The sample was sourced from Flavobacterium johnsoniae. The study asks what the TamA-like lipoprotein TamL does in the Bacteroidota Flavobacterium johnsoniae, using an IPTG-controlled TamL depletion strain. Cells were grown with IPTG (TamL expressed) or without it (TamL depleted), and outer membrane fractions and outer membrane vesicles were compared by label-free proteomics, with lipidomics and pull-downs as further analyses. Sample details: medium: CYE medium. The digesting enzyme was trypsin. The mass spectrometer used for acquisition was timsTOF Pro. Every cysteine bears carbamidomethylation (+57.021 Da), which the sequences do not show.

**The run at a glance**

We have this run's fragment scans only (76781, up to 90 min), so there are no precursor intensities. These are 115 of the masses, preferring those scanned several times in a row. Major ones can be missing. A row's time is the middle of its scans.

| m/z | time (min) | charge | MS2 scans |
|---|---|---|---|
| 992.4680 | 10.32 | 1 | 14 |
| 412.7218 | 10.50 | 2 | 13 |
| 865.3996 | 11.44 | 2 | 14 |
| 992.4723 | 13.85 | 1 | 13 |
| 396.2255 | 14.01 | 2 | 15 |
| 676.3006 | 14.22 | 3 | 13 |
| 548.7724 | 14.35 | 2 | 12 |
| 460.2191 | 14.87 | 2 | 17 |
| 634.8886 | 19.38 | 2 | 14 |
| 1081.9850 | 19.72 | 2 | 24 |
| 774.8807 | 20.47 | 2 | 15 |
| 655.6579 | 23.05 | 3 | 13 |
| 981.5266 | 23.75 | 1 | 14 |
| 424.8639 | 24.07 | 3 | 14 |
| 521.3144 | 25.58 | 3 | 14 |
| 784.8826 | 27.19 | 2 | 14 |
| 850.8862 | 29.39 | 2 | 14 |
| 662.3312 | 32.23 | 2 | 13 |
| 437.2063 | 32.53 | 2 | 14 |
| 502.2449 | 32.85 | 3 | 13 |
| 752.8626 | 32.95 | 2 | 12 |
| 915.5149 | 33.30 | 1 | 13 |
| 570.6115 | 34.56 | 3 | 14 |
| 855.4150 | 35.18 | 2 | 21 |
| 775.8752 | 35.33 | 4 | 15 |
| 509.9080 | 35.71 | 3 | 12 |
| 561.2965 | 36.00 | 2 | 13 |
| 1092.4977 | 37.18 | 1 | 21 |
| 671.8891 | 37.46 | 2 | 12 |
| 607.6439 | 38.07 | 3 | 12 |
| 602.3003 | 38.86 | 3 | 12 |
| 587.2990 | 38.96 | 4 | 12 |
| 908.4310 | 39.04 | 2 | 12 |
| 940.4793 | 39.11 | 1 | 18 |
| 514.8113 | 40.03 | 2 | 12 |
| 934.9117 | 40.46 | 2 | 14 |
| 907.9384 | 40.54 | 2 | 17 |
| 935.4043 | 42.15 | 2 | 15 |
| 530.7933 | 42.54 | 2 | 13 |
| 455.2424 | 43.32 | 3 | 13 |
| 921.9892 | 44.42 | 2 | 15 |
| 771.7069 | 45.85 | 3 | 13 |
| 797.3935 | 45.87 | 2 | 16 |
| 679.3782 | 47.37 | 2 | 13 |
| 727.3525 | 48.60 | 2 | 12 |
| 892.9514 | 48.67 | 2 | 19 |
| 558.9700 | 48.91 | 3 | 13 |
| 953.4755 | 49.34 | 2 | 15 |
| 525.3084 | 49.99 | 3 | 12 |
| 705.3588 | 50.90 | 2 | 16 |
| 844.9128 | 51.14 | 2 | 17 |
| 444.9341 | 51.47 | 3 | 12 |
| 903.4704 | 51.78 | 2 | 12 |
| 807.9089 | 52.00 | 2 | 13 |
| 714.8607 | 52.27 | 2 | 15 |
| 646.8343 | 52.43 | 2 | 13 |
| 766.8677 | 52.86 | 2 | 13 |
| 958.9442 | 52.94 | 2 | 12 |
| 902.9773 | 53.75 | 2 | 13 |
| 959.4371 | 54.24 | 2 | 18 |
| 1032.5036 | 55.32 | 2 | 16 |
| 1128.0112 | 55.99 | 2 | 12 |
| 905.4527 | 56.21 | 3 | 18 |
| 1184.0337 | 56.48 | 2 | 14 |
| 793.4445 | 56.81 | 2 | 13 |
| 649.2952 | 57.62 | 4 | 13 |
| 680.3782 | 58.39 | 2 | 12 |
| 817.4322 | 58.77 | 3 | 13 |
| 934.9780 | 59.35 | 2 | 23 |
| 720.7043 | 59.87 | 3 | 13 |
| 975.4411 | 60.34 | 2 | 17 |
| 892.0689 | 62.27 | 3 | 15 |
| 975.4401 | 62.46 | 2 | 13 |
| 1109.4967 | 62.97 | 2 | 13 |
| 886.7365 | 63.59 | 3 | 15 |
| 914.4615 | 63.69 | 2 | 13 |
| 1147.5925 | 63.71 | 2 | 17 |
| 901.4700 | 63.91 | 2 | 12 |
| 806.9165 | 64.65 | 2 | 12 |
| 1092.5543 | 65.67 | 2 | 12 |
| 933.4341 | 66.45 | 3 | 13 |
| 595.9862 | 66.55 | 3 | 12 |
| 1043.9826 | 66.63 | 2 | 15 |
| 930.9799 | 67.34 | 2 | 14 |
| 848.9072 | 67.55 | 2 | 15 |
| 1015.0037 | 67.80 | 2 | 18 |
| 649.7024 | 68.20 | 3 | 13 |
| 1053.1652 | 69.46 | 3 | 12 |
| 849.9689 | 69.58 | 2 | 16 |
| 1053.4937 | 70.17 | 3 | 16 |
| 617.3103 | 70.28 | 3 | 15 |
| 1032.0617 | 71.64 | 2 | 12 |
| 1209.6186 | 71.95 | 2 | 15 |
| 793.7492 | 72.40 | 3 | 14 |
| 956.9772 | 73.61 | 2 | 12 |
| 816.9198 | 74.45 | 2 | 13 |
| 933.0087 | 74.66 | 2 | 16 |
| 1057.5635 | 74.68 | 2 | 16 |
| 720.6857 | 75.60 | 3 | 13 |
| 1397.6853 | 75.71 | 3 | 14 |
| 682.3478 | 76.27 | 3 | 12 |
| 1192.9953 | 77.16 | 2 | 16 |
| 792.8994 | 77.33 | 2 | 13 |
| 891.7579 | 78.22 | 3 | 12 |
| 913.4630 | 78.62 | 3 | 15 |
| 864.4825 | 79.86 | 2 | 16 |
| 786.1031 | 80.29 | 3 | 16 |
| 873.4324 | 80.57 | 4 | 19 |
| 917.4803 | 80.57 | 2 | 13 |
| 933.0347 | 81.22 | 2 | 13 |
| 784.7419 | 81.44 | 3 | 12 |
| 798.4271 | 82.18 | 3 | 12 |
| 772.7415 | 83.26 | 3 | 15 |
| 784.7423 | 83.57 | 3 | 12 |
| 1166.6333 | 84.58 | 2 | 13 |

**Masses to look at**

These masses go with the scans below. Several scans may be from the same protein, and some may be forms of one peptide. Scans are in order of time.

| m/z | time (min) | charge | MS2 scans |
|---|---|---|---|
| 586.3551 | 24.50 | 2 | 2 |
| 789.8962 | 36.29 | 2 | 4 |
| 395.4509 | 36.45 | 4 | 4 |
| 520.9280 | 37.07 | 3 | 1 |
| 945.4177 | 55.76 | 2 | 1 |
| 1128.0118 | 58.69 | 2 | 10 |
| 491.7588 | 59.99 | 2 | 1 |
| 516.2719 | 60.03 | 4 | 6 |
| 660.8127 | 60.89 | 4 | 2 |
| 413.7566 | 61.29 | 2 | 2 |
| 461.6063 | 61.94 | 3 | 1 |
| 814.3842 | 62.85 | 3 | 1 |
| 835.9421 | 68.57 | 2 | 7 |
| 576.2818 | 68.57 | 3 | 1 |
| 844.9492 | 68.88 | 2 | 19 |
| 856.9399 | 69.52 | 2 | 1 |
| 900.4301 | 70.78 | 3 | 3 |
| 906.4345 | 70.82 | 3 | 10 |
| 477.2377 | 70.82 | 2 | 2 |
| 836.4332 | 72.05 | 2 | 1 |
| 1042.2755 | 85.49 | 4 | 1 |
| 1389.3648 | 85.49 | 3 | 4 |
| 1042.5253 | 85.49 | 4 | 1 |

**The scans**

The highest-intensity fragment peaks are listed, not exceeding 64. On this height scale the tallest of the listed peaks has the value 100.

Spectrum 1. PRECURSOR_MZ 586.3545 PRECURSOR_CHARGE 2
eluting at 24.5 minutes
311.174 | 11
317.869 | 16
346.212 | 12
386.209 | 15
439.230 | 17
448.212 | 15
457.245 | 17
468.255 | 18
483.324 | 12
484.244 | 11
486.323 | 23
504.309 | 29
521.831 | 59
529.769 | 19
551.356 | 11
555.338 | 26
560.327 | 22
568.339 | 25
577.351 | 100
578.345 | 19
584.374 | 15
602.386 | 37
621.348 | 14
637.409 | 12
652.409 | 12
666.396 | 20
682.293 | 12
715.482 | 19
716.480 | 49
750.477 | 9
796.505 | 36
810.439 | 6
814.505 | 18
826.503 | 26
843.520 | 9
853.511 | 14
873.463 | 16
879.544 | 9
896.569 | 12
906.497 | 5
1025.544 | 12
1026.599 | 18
Candidate: EAKQLLLTQK
Est. probability: 99%
Interpreted peaks:
- 602.39: y5
- 715.48: y6
- 843.52: y7
- 486.32: y8++
- 521.83: y9++
- 457.25: b4
- 796.51: b7
- 584.37: y5-H2O
- 826.50: y7-NH3
- 311.17: b3-H2O
- 439.23: b4-H2O
- 666.40: b6-NH3
- 879.54: b8-H2O
- 504.31: b9-H2O++
- 577.35: p-H2O++

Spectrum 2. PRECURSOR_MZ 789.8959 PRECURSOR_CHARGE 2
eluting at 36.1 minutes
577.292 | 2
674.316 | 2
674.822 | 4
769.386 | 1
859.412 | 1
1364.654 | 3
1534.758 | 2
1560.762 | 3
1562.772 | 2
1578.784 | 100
Candidate: TIPDRHWATYYR
Est. probability: 60%
Interpreted peaks:
- 859.41: y6
- 1364.65: y10
- 674.32: y10-NH3++
- 1578.78: p

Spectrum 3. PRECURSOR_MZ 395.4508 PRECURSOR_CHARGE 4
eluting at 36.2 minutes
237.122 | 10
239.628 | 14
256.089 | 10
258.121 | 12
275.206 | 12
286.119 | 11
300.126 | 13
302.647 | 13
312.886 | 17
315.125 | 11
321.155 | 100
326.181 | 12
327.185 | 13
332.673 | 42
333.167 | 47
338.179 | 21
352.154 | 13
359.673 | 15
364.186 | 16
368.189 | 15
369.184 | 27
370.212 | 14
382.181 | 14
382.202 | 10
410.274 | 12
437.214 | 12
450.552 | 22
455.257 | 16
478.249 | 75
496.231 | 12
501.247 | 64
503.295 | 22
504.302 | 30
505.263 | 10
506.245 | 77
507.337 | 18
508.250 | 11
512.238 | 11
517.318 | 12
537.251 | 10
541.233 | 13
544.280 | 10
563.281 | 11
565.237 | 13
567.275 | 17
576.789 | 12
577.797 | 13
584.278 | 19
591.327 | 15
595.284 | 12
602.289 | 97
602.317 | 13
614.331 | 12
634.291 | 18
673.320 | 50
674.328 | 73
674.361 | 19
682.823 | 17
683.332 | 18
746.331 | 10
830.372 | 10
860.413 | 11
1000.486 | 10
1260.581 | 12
Candidate: TIPDRHWATYYR
Est. probability: 99%
Interpreted peaks:
- 338.18: y2
- 501.25: y3
- 602.29: y4
- 673.32: y5
- 576.79: y8++
- 634.29: y9++
- 682.82: y10++
- 321.16: y2-NH3
- 584.28: y4-H2O
- 674.33: y10-NH3++
- 369.18: int PDR
- 506.25: int PDRH

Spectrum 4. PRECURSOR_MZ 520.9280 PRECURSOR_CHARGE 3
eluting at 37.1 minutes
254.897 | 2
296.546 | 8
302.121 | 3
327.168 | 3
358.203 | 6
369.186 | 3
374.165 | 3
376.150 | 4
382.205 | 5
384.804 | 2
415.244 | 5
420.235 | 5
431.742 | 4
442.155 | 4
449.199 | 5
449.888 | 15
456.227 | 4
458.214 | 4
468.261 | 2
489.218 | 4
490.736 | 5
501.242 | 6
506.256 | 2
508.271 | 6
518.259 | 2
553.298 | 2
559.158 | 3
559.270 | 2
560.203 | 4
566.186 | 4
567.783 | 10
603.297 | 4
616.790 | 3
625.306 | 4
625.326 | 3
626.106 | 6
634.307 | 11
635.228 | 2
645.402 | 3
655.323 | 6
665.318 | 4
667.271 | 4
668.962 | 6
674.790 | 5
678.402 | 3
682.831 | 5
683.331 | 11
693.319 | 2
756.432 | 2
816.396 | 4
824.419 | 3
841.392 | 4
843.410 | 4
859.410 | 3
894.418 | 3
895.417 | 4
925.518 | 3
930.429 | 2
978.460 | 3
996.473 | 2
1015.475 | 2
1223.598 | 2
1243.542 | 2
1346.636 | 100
Candidate: none found

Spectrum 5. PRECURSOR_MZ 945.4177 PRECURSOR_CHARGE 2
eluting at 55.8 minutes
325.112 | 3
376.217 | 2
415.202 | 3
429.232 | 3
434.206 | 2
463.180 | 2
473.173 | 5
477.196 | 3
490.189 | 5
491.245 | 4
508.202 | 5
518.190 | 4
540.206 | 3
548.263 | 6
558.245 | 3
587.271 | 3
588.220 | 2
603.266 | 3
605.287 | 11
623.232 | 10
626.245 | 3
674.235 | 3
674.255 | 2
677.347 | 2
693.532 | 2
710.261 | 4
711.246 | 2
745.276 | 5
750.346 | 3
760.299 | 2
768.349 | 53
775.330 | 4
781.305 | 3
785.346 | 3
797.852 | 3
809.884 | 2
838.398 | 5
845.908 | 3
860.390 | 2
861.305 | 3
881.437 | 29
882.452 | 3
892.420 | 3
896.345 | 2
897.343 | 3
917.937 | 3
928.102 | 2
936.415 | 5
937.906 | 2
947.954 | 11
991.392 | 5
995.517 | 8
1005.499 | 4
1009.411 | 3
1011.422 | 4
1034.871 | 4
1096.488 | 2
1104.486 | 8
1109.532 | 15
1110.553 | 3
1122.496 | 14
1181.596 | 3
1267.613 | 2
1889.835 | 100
Candidate: SEGSFDSADLIYGGDTQK
Est. probability: 90%
Interpreted peaks:
- 376.22: y3
- 491.25: y4
- 548.26: y5
- 605.29: y6
- 768.35: y7
- 881.44: y8
- 1109.53: y10
- 1267.61: y12
- 508.20: b5
- 623.23: b6
- 710.26: b7
- 781.31: b8
- 1009.41: b10
- 1122.50: b11
- 587.27: y6-H2O
- 750.35: y7-H2O
- 490.19: b5-H2O
- 991.39: b10-H2O
- 1104.49: b11-H2O
- 936.42: p-H2O++
- 1889.84: p

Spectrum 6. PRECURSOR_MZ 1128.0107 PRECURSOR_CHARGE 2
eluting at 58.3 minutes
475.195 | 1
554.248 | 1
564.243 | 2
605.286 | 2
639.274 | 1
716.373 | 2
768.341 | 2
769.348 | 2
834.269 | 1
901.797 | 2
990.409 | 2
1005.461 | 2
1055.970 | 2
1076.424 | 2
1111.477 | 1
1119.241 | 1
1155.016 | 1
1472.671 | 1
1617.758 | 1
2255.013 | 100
Candidate: LDHSEGSFDSADLIYGGDTQK
Est. probability: 60%
Interpreted peaks:
- 605.29: y6
- 768.34: y7
- 639.27: b6
- 564.24: b5-H2O
- 2255.01: p

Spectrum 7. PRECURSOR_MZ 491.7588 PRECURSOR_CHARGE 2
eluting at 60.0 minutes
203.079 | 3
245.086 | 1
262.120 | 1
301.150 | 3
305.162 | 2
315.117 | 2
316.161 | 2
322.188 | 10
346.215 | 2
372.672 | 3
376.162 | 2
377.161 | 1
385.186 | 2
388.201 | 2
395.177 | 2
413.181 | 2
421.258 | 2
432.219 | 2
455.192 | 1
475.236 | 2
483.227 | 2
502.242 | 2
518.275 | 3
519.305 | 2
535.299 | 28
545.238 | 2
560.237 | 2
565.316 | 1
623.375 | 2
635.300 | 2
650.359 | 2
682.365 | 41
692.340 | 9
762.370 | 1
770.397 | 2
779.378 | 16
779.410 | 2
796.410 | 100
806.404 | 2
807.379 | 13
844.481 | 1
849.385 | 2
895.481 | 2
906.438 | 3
Candidate: SVNFNVFR
Est. probability: 99%
Interpreted peaks:
- 322.19: y2
- 421.26: y3
- 535.30: y4
- 682.37: y5
- 796.41: y6
- 895.48: y7
- 301.15: b3
- 305.16: y2-NH3
- 518.28: y4-NH3
- 779.38: y6-NH3
- 545.24: b5-NH3
- 262.12: int NF
- 376.16: int NFN

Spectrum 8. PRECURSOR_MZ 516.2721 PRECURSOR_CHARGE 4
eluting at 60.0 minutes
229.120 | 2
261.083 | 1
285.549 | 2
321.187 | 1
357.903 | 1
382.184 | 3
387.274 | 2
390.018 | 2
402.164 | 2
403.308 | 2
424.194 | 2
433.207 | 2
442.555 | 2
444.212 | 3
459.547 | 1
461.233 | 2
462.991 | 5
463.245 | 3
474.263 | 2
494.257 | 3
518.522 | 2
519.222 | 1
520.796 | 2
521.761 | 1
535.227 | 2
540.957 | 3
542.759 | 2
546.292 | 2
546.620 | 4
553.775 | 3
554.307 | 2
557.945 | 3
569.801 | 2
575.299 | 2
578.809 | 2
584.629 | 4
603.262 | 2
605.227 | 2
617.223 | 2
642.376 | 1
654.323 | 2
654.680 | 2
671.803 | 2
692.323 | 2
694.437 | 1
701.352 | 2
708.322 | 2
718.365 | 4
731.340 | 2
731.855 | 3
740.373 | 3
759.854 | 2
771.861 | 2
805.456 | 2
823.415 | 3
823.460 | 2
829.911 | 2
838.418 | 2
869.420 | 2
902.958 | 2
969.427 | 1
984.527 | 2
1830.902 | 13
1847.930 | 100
Candidate: TIPDRHWATYYRDVLR
Est. probability: 90%
Interpreted peaks:
- 387.27: y3
- 984.53: y7
- 578.81: y9++
- 740.37: y11++
- 1847.93: y14
- 838.42: b13++
- 321.19: y5-NH3++
- 569.80: y9-H2O++
- 731.86: y11-NH3++
- 1830.90: y14-NH3
- 692.32: int PDRHW

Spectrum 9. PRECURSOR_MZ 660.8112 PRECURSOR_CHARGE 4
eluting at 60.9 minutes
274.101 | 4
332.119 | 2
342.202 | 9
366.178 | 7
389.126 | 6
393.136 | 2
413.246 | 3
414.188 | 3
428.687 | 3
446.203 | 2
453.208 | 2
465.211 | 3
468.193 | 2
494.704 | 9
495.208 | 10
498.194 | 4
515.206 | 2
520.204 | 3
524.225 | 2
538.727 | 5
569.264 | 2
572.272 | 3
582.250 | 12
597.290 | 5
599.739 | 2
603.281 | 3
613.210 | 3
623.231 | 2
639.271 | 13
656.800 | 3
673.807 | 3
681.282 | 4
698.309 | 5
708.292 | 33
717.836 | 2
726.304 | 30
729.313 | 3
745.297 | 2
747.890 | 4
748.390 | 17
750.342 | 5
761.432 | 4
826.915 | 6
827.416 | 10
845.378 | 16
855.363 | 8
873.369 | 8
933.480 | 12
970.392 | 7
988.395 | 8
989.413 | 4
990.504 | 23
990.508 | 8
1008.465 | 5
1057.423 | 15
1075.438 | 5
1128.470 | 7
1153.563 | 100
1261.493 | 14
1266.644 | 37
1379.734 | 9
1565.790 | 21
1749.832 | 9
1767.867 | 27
Candidate: LDHSEGSFDSADLIYGGDTQKWAK
Est. probability: 99%
Interpreted peaks:
- 761.43: y6
- 933.48: y8
- 990.50: y9
- 1153.56: y10
- 1266.64: y11
- 1379.73: y12
- 747.89: y13++
- 1565.79: y14
- 826.92: y15++
- 1767.87: y16
- 366.18: b3
- 453.21: b4
- 582.25: b5
- 639.27: b6
- 726.30: b7
- 873.37: b8
- 988.40: b9
- 494.70: b9++
- 1075.44: b10
- 1261.49: b12
- 1749.83: y16-H2O
- 708.29: b7-H2O
- 855.36: b8-H2O
- 970.39: b9-H2O
- 1057.42: b10-H2O
- 1128.47: b11-H2O
- 845.38: b16-H2O++
- 698.31: a7
- 274.10: int SEG
- 342.20: int DLI
- 495.21: b9++ 13C
- 827.42: y15++ 13C

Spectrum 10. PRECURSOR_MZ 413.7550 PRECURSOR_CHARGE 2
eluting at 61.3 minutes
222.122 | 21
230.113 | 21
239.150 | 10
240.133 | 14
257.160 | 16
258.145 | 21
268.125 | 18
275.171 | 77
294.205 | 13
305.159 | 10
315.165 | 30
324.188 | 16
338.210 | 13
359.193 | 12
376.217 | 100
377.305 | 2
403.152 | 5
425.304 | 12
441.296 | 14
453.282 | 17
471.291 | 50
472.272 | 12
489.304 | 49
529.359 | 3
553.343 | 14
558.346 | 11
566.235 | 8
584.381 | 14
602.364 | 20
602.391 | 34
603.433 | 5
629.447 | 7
Candidate: (-17.03)-QLLLTQK
Est. probability: 99%
Interpreted peaks:
- 275.17: y2
- 376.22: y3
- 489.30: y4
- 602.39: y5
- 338.21: b3
- 257.16: y2-H2O
- 258.15: y2-NH3
- 359.19: y3-NH3
- 471.29: y4-H2O
- 472.27: y4-NH3
- 584.38: y5-H2O
- 230.11: int TQ

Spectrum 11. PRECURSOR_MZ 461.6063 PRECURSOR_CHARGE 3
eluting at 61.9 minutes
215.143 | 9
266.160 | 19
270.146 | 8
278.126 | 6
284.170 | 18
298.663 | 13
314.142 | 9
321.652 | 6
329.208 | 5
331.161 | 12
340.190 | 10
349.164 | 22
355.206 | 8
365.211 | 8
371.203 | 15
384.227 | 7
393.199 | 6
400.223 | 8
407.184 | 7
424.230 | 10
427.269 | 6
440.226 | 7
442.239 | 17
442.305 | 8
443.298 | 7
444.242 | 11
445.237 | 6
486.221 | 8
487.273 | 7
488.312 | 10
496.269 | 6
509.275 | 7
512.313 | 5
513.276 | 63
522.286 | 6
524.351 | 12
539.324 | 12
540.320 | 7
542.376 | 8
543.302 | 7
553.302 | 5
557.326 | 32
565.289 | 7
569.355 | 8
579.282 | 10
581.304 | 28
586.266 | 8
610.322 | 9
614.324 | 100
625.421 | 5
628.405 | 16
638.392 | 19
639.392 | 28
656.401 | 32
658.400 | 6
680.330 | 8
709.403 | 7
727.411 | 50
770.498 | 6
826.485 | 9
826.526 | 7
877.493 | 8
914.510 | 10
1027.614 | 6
Candidate: KDLLSVLTAASHK
Est. probability: 99%
Interpreted peaks:
- 284.17: y2
- 371.20: y3
- 442.24: y4
- 513.28: y5
- 614.32: y6
- 727.41: y7
- 826.49: y8
- 557.33: b5
- 656.40: b6
- 266.16: y2-H2O
- 424.23: y4-H2O
- 298.66: y6-H2O++
- 709.40: y7-H2O
- 355.21: y7-H2O++
- 340.19: b3-NH3
- 638.39: b6-H2O
- 628.41: a6
- 331.16: int TAAS

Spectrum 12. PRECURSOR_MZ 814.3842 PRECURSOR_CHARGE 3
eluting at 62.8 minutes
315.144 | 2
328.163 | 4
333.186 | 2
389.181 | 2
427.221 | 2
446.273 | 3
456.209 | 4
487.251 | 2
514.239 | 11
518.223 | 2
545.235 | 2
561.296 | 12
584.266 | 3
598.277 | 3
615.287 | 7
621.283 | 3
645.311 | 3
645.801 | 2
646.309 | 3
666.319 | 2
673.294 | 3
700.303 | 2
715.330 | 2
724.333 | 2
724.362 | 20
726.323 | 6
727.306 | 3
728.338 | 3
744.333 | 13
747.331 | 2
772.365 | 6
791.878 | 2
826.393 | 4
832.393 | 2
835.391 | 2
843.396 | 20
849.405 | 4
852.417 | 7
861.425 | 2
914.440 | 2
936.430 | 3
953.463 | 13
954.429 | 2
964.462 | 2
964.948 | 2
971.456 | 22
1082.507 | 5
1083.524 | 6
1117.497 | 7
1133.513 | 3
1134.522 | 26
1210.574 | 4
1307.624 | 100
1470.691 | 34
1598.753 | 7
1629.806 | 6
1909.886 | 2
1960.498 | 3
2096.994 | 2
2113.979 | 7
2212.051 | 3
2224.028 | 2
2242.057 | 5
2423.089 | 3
Candidate: AQQWTEVQYPQETQYDLTGR
Est. probability: 99%
Interpreted peaks:
- 333.19: y3
- 446.27: y4
- 561.30: y5
- 724.36: y6
- 852.42: y7
- 953.46: y8
- 1082.51: y9
- 1210.57: y10
- 1307.62: y11
- 1470.69: y12
- 1598.75: y13
- 849.41: y14++
- 964.46: y16++
- 2113.98: y17
- 2242.06: y18
- 328.16: b3
- 514.24: b4
- 615.29: b5
- 744.33: b6
- 843.40: b7
- 971.46: b8
- 1134.52: b9
- 835.39: y7-NH3
- 936.43: y8-NH3
- 645.31: y11-H2O++
- 645.80: y11-NH3++
- 1909.89: y16-H2O
- 2096.99: y17-NH3
- 2224.03: y18-H2O
- 726.32: b6-H2O
- 727.31: b6-NH3
- 954.43: b8-NH3
- 1117.50: b9-NH3
- 315.14: int QW
- 389.18: int QYP
- 456.21: int PQET
- 518.22: int YPQE
- 545.24: int QWTE
- 584.27: int PQETQ
- 747.33: int PQETQY
- 646.31: y11-NH3++ 13C

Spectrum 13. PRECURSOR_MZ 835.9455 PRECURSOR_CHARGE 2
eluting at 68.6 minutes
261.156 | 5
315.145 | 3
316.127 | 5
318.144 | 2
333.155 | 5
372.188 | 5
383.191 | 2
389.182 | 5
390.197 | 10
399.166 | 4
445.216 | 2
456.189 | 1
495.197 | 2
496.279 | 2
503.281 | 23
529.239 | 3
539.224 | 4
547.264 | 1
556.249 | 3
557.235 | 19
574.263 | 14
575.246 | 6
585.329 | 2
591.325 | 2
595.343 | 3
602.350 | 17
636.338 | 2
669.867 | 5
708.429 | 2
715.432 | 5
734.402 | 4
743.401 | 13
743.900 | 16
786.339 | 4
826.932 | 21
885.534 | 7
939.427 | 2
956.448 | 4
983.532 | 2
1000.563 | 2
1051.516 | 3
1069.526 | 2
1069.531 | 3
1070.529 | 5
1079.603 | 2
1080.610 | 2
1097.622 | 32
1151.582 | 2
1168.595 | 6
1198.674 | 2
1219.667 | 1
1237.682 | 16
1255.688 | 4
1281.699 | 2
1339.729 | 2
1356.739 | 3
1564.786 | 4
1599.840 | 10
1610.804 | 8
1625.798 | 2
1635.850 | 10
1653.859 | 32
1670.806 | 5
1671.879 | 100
Candidate: ANFT(-18.01)GTPDGLIVIENK
Est. probability: 65%
Alternative assignments: ANFTGT(-18.01)PDGLIVIENK, 15%
Too few site-determining ions to place the modification firmly.
Interpreted peaks for the first candidate:
- 261.16: y2
- 390.20: y3
- 503.28: y4
- 602.35: y5
- 715.43: y6
- 885.53: y8
- 1000.56: y9
- 1097.62: y10
- 1198.67: y11
- 1255.69: y12
- 669.87: y13++
- 743.40: y14++
- 1599.84: y15
- 333.16: b3
- 574.26: b6
- 786.34: b8
- 956.45: b10
- 1069.53: b11
- 1168.60: b12
- 1281.70: b13
- 372.19: y3-H2O
- 585.33: y5-NH3
- 983.53: y9-NH3
- 1079.60: y10-H2O
- 591.33: y11-NH3++
- 1237.68: y12-H2O
- 734.40: y14-H2O++
- 315.15: b3-H2O
- 316.13: b3-NH3
- 399.17: b4-NH3
- 456.19: b5-NH3
- 556.25: b6-H2O
- 557.24: b6-NH3
- 939.43: b10-NH3
- 1051.52: b11-H2O
- 1151.58: b12-NH3
- 826.93: p-H2O++
- 383.19: int PDGL
- 389.18: int FT(-18.01)GT
- 496.28: int PDGLI
- 595.34: int PDGLIV
- 743.90: y14++ 13C
- 1080.61: y10-H2O 13C

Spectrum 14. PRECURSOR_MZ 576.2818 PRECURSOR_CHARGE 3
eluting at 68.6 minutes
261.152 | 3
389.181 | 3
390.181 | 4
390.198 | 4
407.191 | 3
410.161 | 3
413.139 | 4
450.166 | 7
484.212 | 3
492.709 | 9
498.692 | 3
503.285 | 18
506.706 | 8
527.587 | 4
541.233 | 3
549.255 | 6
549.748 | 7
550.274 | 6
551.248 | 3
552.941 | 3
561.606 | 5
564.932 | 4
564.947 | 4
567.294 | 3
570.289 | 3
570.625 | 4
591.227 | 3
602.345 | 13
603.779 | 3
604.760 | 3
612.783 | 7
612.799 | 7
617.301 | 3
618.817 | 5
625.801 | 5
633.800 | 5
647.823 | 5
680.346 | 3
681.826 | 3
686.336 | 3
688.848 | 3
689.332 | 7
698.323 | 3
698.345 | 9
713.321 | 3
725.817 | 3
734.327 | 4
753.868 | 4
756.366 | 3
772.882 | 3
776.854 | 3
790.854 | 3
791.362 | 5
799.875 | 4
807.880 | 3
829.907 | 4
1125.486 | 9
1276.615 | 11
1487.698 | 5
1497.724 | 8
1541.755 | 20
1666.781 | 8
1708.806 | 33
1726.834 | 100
Candidate: ANFTGTPDGLIVIENK and a calcium ion in place of two protons (+37.947 Da), position not fixed by the fragments
Est. probability: 40%
Interpreted peaks:
- 261.15: y2
- 390.20: y3
- 503.29: y4
- 602.35: y5
- 618.82: y11++
- 1541.76: y14
- 689.33: b7
- 1125.49: b11
- 1276.62: y12-NH3
- 688.85: y13-H2O++
- 570.29: p-H2O+++
- 1726.83: p
- 407.19: int FTGT
- 570.63: p-H2O+++ 13C

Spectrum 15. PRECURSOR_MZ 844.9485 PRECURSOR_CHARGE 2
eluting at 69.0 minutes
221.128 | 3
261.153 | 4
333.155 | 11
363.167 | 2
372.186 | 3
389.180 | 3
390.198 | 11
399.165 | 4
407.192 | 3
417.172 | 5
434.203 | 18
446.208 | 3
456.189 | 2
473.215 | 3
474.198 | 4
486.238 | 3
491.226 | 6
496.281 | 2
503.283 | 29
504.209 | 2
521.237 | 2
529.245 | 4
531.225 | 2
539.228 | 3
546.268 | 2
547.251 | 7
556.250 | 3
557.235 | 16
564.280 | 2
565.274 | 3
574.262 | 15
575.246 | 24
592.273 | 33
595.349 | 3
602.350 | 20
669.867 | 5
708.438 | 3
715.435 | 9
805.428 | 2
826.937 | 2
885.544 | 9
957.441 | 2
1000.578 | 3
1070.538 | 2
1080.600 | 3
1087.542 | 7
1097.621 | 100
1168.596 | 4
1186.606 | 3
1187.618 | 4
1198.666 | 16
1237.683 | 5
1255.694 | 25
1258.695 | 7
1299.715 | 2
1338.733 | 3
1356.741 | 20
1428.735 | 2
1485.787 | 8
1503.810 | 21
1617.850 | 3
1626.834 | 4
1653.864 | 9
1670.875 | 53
Candidate: ANFTGTPDGLIVIENK
Est. probability: 99%
Interpreted peaks:
- 261.15: y2
- 390.20: y3
- 503.28: y4
- 602.35: y5
- 715.44: y6
- 885.54: y8
- 1000.58: y9
- 1097.62: y10
- 1198.67: y11
- 1255.69: y12
- 1356.74: y13
- 1503.81: y14
- 1617.85: y15
- 333.16: b3
- 434.20: b4
- 491.23: b5
- 592.27: b6
- 1087.54: b11
- 1186.61: b12
- 1428.74: b14
- 372.19: y3-H2O
- 1080.60: y10-NH3
- 1237.68: y12-H2O
- 1338.73: y13-H2O
- 669.87: y13-H2O++
- 1485.79: y14-H2O
- 417.17: b4-NH3
- 473.22: b5-H2O
- 474.20: b5-NH3
- 574.26: b6-H2O
- 575.25: b6-NH3
- 957.44: b10-NH3
- 1168.60: b12-H2O
- 564.28: a6
- 363.17: int NFT
- 407.19: int FTGT
- 595.35: int PDGLIV
- 1187.62: b12 13C

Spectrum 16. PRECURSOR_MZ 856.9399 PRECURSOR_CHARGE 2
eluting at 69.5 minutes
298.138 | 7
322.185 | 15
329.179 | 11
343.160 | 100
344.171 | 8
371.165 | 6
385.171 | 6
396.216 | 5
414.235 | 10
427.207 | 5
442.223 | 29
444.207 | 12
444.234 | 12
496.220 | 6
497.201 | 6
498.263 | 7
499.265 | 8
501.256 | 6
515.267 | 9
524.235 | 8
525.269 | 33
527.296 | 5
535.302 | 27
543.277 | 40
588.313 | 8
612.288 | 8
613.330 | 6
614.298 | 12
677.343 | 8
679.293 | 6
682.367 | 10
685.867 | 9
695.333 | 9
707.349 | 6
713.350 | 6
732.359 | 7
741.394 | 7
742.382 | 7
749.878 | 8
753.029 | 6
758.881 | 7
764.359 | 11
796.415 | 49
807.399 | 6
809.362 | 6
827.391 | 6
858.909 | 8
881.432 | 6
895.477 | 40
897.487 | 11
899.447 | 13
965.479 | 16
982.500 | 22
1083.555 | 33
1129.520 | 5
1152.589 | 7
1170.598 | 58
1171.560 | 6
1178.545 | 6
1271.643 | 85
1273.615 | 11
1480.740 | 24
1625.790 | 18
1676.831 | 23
Against scan 7, this peptide measures about 730.36 Da heavier. The peaks in common include scan 7's y2, y4, y5, y6 and y7.
Candidate: VDQVTSTSVNFNVFR
Est. probability: 99%
Interpreted peaks:
- 322.19: y2
- 535.30: y4
- 682.37: y5
- 796.42: y6
- 895.48: y7
- 982.50: y8
- 1083.56: y9
- 1170.60: y10
- 1271.64: y11
- 685.87: y12++
- 749.88: y13++
- 807.40: y14++
- 343.16: b3
- 442.22: b4
- 543.28: b5
- 965.48: y8-NH3
- 1152.59: y10-H2O
- 677.34: y12-NH3++
- 1480.74: y13-H2O
- 525.27: b5-H2O
- 612.29: b6-H2O
- 713.35: b7-H2O
- 899.45: b9-H2O
- 414.24: a4
- 329.18: int QVT
- 444.21: int DQVT

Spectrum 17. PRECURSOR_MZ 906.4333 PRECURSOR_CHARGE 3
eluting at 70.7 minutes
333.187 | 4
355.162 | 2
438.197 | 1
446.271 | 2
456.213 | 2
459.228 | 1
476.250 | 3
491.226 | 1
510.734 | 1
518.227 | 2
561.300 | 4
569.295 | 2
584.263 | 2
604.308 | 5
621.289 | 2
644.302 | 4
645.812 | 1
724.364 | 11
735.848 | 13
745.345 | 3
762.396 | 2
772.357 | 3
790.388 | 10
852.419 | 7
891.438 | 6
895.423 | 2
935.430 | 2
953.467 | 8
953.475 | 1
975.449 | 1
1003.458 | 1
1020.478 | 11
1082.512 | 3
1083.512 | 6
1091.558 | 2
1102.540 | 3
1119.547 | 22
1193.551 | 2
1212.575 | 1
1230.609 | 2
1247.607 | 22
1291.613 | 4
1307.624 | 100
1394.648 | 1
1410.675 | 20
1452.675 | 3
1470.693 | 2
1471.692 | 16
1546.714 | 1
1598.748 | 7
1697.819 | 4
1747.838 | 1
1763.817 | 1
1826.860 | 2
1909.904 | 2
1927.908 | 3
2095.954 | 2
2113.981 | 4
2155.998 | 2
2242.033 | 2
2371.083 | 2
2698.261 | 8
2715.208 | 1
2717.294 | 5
Relative to scan 12, this peptide measures about 276.15 Da heavier. The peaks in common include that scan's y7, y8, y9, y11, y12, y13, y17 and y18. Shifted by that mass: scan 12's b3 to 604.31 (b5 here), b4 to 790.39 (b6 here), b5 to 891.44 (b7 here), b6 to 1020.48 (b8 here), b7 to 1119.55 (b9 here).
Candidate: LYAQQWTEVQYPQETQYDLTGR
Est. probability: 99%
Interpreted peaks:
- 333.19: y3
- 446.27: y4
- 561.30: y5
- 724.36: y6
- 852.42: y7
- 953.47: y8
- 1082.51: y9
- 1307.62: y11
- 1470.69: y12
- 735.85: y12++
- 1598.75: y13
- 1697.82: y14
- 1826.86: y15
- 1927.91: y16
- 2113.98: y17
- 2242.03: y18
- 476.25: b4
- 604.31: b5
- 790.39: b6
- 891.44: b7
- 1020.48: b8
- 1119.55: b9
- 1247.61: b10
- 1410.68: b11
- 1193.55: y10-NH3
- 1452.68: y12-H2O
- 1909.90: y16-H2O
- 2095.95: y17-H2O
- 459.23: b4-NH3
- 1003.46: b8-NH3
- 762.40: a6
- 1091.56: a9
- 2717.29: p
- 355.16: int PQE
- 491.23: int YAQQ
- 518.23: int YPQE
- 584.26: int PQETQ

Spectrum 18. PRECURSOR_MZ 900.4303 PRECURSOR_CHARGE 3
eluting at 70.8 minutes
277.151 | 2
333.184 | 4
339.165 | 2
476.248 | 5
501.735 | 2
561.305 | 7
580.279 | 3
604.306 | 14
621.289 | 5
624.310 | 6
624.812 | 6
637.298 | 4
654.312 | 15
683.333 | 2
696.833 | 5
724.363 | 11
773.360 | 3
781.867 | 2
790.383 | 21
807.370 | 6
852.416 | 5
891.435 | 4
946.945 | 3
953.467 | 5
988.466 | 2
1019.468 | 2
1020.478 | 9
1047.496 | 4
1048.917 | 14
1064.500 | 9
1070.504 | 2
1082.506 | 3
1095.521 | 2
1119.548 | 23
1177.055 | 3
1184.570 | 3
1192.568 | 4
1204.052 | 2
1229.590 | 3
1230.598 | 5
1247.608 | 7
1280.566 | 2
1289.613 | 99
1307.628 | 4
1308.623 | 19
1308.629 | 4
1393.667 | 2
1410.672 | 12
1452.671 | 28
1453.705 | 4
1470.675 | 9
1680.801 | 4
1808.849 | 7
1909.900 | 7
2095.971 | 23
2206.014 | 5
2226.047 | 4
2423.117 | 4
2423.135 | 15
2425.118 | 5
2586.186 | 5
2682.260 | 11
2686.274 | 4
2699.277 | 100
Candidate: unassigned

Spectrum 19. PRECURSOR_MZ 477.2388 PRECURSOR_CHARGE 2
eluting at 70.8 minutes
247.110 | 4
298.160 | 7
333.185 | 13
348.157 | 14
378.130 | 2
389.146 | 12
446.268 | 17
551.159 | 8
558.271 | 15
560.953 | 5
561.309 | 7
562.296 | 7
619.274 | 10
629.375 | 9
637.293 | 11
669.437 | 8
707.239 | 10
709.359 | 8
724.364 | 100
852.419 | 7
Against scan 12, this peptide measures about 1487.67 Da lighter. The peaks in common include scan 12's y3, y4, y5, y6 and y7.
Candidate: TQYDLTGR
Est. probability: 99%
Interpreted peaks:
- 333.19: y3
- 446.27: y4
- 561.31: y5
- 724.36: y6
- 852.42: y7

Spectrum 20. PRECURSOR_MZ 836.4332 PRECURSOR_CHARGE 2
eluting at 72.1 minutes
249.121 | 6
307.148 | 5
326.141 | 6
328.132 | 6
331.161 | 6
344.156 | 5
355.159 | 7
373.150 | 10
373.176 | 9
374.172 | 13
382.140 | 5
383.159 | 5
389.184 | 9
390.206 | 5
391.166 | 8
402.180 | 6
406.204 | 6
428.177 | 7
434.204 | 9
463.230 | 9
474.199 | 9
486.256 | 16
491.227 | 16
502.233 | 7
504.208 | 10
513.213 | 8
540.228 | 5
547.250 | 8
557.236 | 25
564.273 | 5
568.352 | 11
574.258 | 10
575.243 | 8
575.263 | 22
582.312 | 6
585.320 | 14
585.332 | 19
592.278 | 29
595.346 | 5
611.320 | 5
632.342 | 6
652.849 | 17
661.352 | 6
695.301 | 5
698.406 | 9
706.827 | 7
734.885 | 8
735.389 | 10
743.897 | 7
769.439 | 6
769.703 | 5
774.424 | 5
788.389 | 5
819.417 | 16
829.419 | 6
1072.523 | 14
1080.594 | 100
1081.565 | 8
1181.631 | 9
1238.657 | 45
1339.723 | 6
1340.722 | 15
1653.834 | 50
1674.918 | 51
Relative to scan 15, the neutral mass is about 17.03 Da lighter. Shared peaks include that scan's b4, b5 and b6. Shifted by that mass: scan 15's y3 to 373.18, y4 to 486.26, y5 to 585.32, y6 to 698.41, y10 to 1080.59.
Candidate: ANFTGTPDGLIVIEN(-17.03)K
Est. probability: 70%
Interpreted peaks:
- 373.18: y3
- 486.26: y4
- 585.32: y5
- 698.41: y6
- 1080.59: y10
- 1181.63: y11
- 1238.66: y12
- 1339.72: y13
- 743.90: y14++
- 434.20: b4
- 491.23: b5
- 592.28: b6
- 355.16: y3-H2O
- 582.31: y11-H2O++
- 611.32: y12-NH3++
- 661.35: y13-H2O++
- 734.89: y14-H2O++
- 735.39: y14-NH3++
- 474.20: b5-NH3
- 574.26: b6-H2O
- 575.24: b6-NH3
- 463.23: a5
- 595.35: int PDGLIV

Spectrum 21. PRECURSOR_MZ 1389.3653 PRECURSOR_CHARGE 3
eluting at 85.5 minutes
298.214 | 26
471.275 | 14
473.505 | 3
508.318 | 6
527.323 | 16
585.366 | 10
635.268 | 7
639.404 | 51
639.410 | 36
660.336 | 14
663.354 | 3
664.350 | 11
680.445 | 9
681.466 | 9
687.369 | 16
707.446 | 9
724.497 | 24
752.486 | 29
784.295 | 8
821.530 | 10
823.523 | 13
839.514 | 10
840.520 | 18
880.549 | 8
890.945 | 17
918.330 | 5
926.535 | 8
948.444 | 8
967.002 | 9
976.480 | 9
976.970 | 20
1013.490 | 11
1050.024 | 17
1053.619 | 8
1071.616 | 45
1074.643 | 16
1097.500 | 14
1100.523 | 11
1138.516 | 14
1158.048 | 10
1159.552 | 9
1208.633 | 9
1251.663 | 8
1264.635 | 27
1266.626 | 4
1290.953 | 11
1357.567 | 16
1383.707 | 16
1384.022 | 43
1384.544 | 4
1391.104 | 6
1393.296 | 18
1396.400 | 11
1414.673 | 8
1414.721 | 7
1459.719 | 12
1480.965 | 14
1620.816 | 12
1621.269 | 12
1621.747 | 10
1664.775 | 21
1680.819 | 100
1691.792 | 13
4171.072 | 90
Candidate: IAIIDILSSYCYNILVDTFGDVPYTEALDIDGHPQPK
Est. probability: 90%
Interpreted peaks:
- 663.35: y6
- 660.34: y12++
- 1680.82: y15
- 976.48: y18++
- 1050.02: y19++
- 1100.52: y20++
- 1158.05: y21++
- 298.21: b3
- 639.41: b6
- 752.49: b7
- 839.51: b8
- 508.32: b5-H2O
- 1071.62: b10-H2O
- 724.50: a7
- 1383.71: p-NH3+++

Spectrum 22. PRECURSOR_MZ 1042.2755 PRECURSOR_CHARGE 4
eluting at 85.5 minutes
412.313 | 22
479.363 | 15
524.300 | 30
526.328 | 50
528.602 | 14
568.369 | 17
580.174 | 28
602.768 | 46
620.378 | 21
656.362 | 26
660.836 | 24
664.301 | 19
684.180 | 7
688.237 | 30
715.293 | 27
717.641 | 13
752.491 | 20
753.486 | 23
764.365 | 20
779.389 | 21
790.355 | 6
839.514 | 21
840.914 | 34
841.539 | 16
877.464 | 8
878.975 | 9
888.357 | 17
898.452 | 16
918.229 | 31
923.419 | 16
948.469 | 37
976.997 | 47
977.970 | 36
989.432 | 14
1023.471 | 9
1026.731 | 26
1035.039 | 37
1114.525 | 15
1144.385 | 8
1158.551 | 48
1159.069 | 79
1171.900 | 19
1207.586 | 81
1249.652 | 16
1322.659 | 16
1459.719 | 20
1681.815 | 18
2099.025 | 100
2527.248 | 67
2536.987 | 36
Candidate: IAIIDILSSYCYNILVDTFGDVPYTEALDIDGHPQPK
Est. probability: 90%
Interpreted peaks:
- 528.60: y14+++
- 840.91: y15++
- 2099.03: y19
- 1207.59: y22++
- 2527.25: y23
- 526.33: b5
- 752.49: b7
- 839.51: b8
- 1249.65: b11

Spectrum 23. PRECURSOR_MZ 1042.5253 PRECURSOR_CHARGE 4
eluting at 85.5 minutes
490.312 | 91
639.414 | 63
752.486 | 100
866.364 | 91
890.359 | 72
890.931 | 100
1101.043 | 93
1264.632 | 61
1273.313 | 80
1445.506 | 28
Candidate: IAIIDILSSYCYNILVDTFGDVPYTEALDIDGHPQPK via the M+1 peak
Est. probability: 45%
Alternative assignments: IAIIDILSSYCYNILVDTFGDVPYTEALDIDGHPQ(+0.98)PK, 10%
A deamidated peptide is hard to tell from a heavier isotope of the unmodified one.
Interpreted peaks for the first candidate:
- 639.41: b6
- 752.49: b7

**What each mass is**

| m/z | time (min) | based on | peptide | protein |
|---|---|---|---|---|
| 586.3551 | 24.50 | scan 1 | EAKQLLLTQK | RagB/SusD domain protein (A5FMX2) |
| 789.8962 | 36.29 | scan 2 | TIPDRHWATYYR (uncertain) | RagB/SusD domain protein (A5FMX2), if the peptide is right |
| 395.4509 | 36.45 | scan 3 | TIPDRHWATYYR | RagB/SusD domain protein (A5FMX2) |
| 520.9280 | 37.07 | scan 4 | unlabelled | - |
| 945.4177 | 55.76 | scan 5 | SEGSFDSADLIYGGDTQK | RagB/SusD domain protein (A5FMX2) |
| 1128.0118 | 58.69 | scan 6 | LDHSEGSFDSADLIYGGDTQK (uncertain) | RagB/SusD domain protein (A5FMX2), if the peptide is right |
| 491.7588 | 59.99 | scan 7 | SVNFNVFR | RagB/SusD domain protein (A5FMX2) |
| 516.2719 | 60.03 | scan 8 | TIPDRHWATYYRDVLR | RagB/SusD domain protein (A5FMX2) |
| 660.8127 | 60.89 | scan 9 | LDHSEGSFDSADLIYGGDTQKWAK | RagB/SusD domain protein (A5FMX2) |
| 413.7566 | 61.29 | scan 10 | (-17.03)-QLLLTQK | RagB/SusD domain protein (A5FMX2) |
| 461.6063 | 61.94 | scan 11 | KDLLSVLTAASHK | RagB/SusD domain protein (A5FMX2) |
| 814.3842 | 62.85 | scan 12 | AQQWTEVQYPQETQYDLTGR | RagB/SusD domain protein (A5FMX2) |
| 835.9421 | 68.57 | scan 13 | ANFT(-18.01)GTPDGLIVIENK (uncertain) | RagB/SusD domain protein (A5FMX2), if the peptide is right |
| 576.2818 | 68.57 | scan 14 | ANFTGTPDGLIVIENK with a calcium ion in place of two protons (+37.947 Da); the site is not settled (only a guess) | RagB/SusD domain protein (A5FMX2), if the peptide is right |
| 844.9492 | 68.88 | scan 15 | ANFTGTPDGLIVIENK | RagB/SusD domain protein (A5FMX2) |
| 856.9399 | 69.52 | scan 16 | VDQVTSTSVNFNVFR | RagB/SusD domain protein (A5FMX2) |
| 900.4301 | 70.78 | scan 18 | unlabelled | - |
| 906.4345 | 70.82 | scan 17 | LYAQQWTEVQYPQETQYDLTGR | RagB/SusD domain protein (A5FMX2) |
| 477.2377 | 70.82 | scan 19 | TQYDLTGR | RagB/SusD domain protein (A5FMX2) |
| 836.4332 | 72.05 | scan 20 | ANFTGTPDGLIVIEN(-17.03)K (uncertain) | RagB/SusD domain protein (A5FMX2), if the peptide is right |
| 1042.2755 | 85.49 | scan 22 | IAIIDILSSYCYNILVDTFGDVPYTEALDIDGHPQPK | RagB/SusD domain protein (A5FMX2) |
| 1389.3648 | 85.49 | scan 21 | IAIIDILSSYCYNILVDTFGDVPYTEALDIDGHPQPK | RagB/SusD domain protein (A5FMX2) |
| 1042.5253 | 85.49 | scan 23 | IAIIDILSSYCYNILVDTFGDVPYTEALDIDGHPQPK via the M+1 peak (only a guess) | RagB/SusD domain protein (A5FMX2), if the peptide is right |

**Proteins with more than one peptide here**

- Scans 1, 3, 5, 7, 8, 9, 10, 11, 12, 15, 16, 17, 19, 21 and 22: 14 peptides of RagB/SusD domain protein (Fjoh_0404, A5FMX2). These scans cover residues 49-101, 105-167 and 176-212 of its 488 residues. Scans 2, 6, 13, 14, 20 and 23 may belong here too.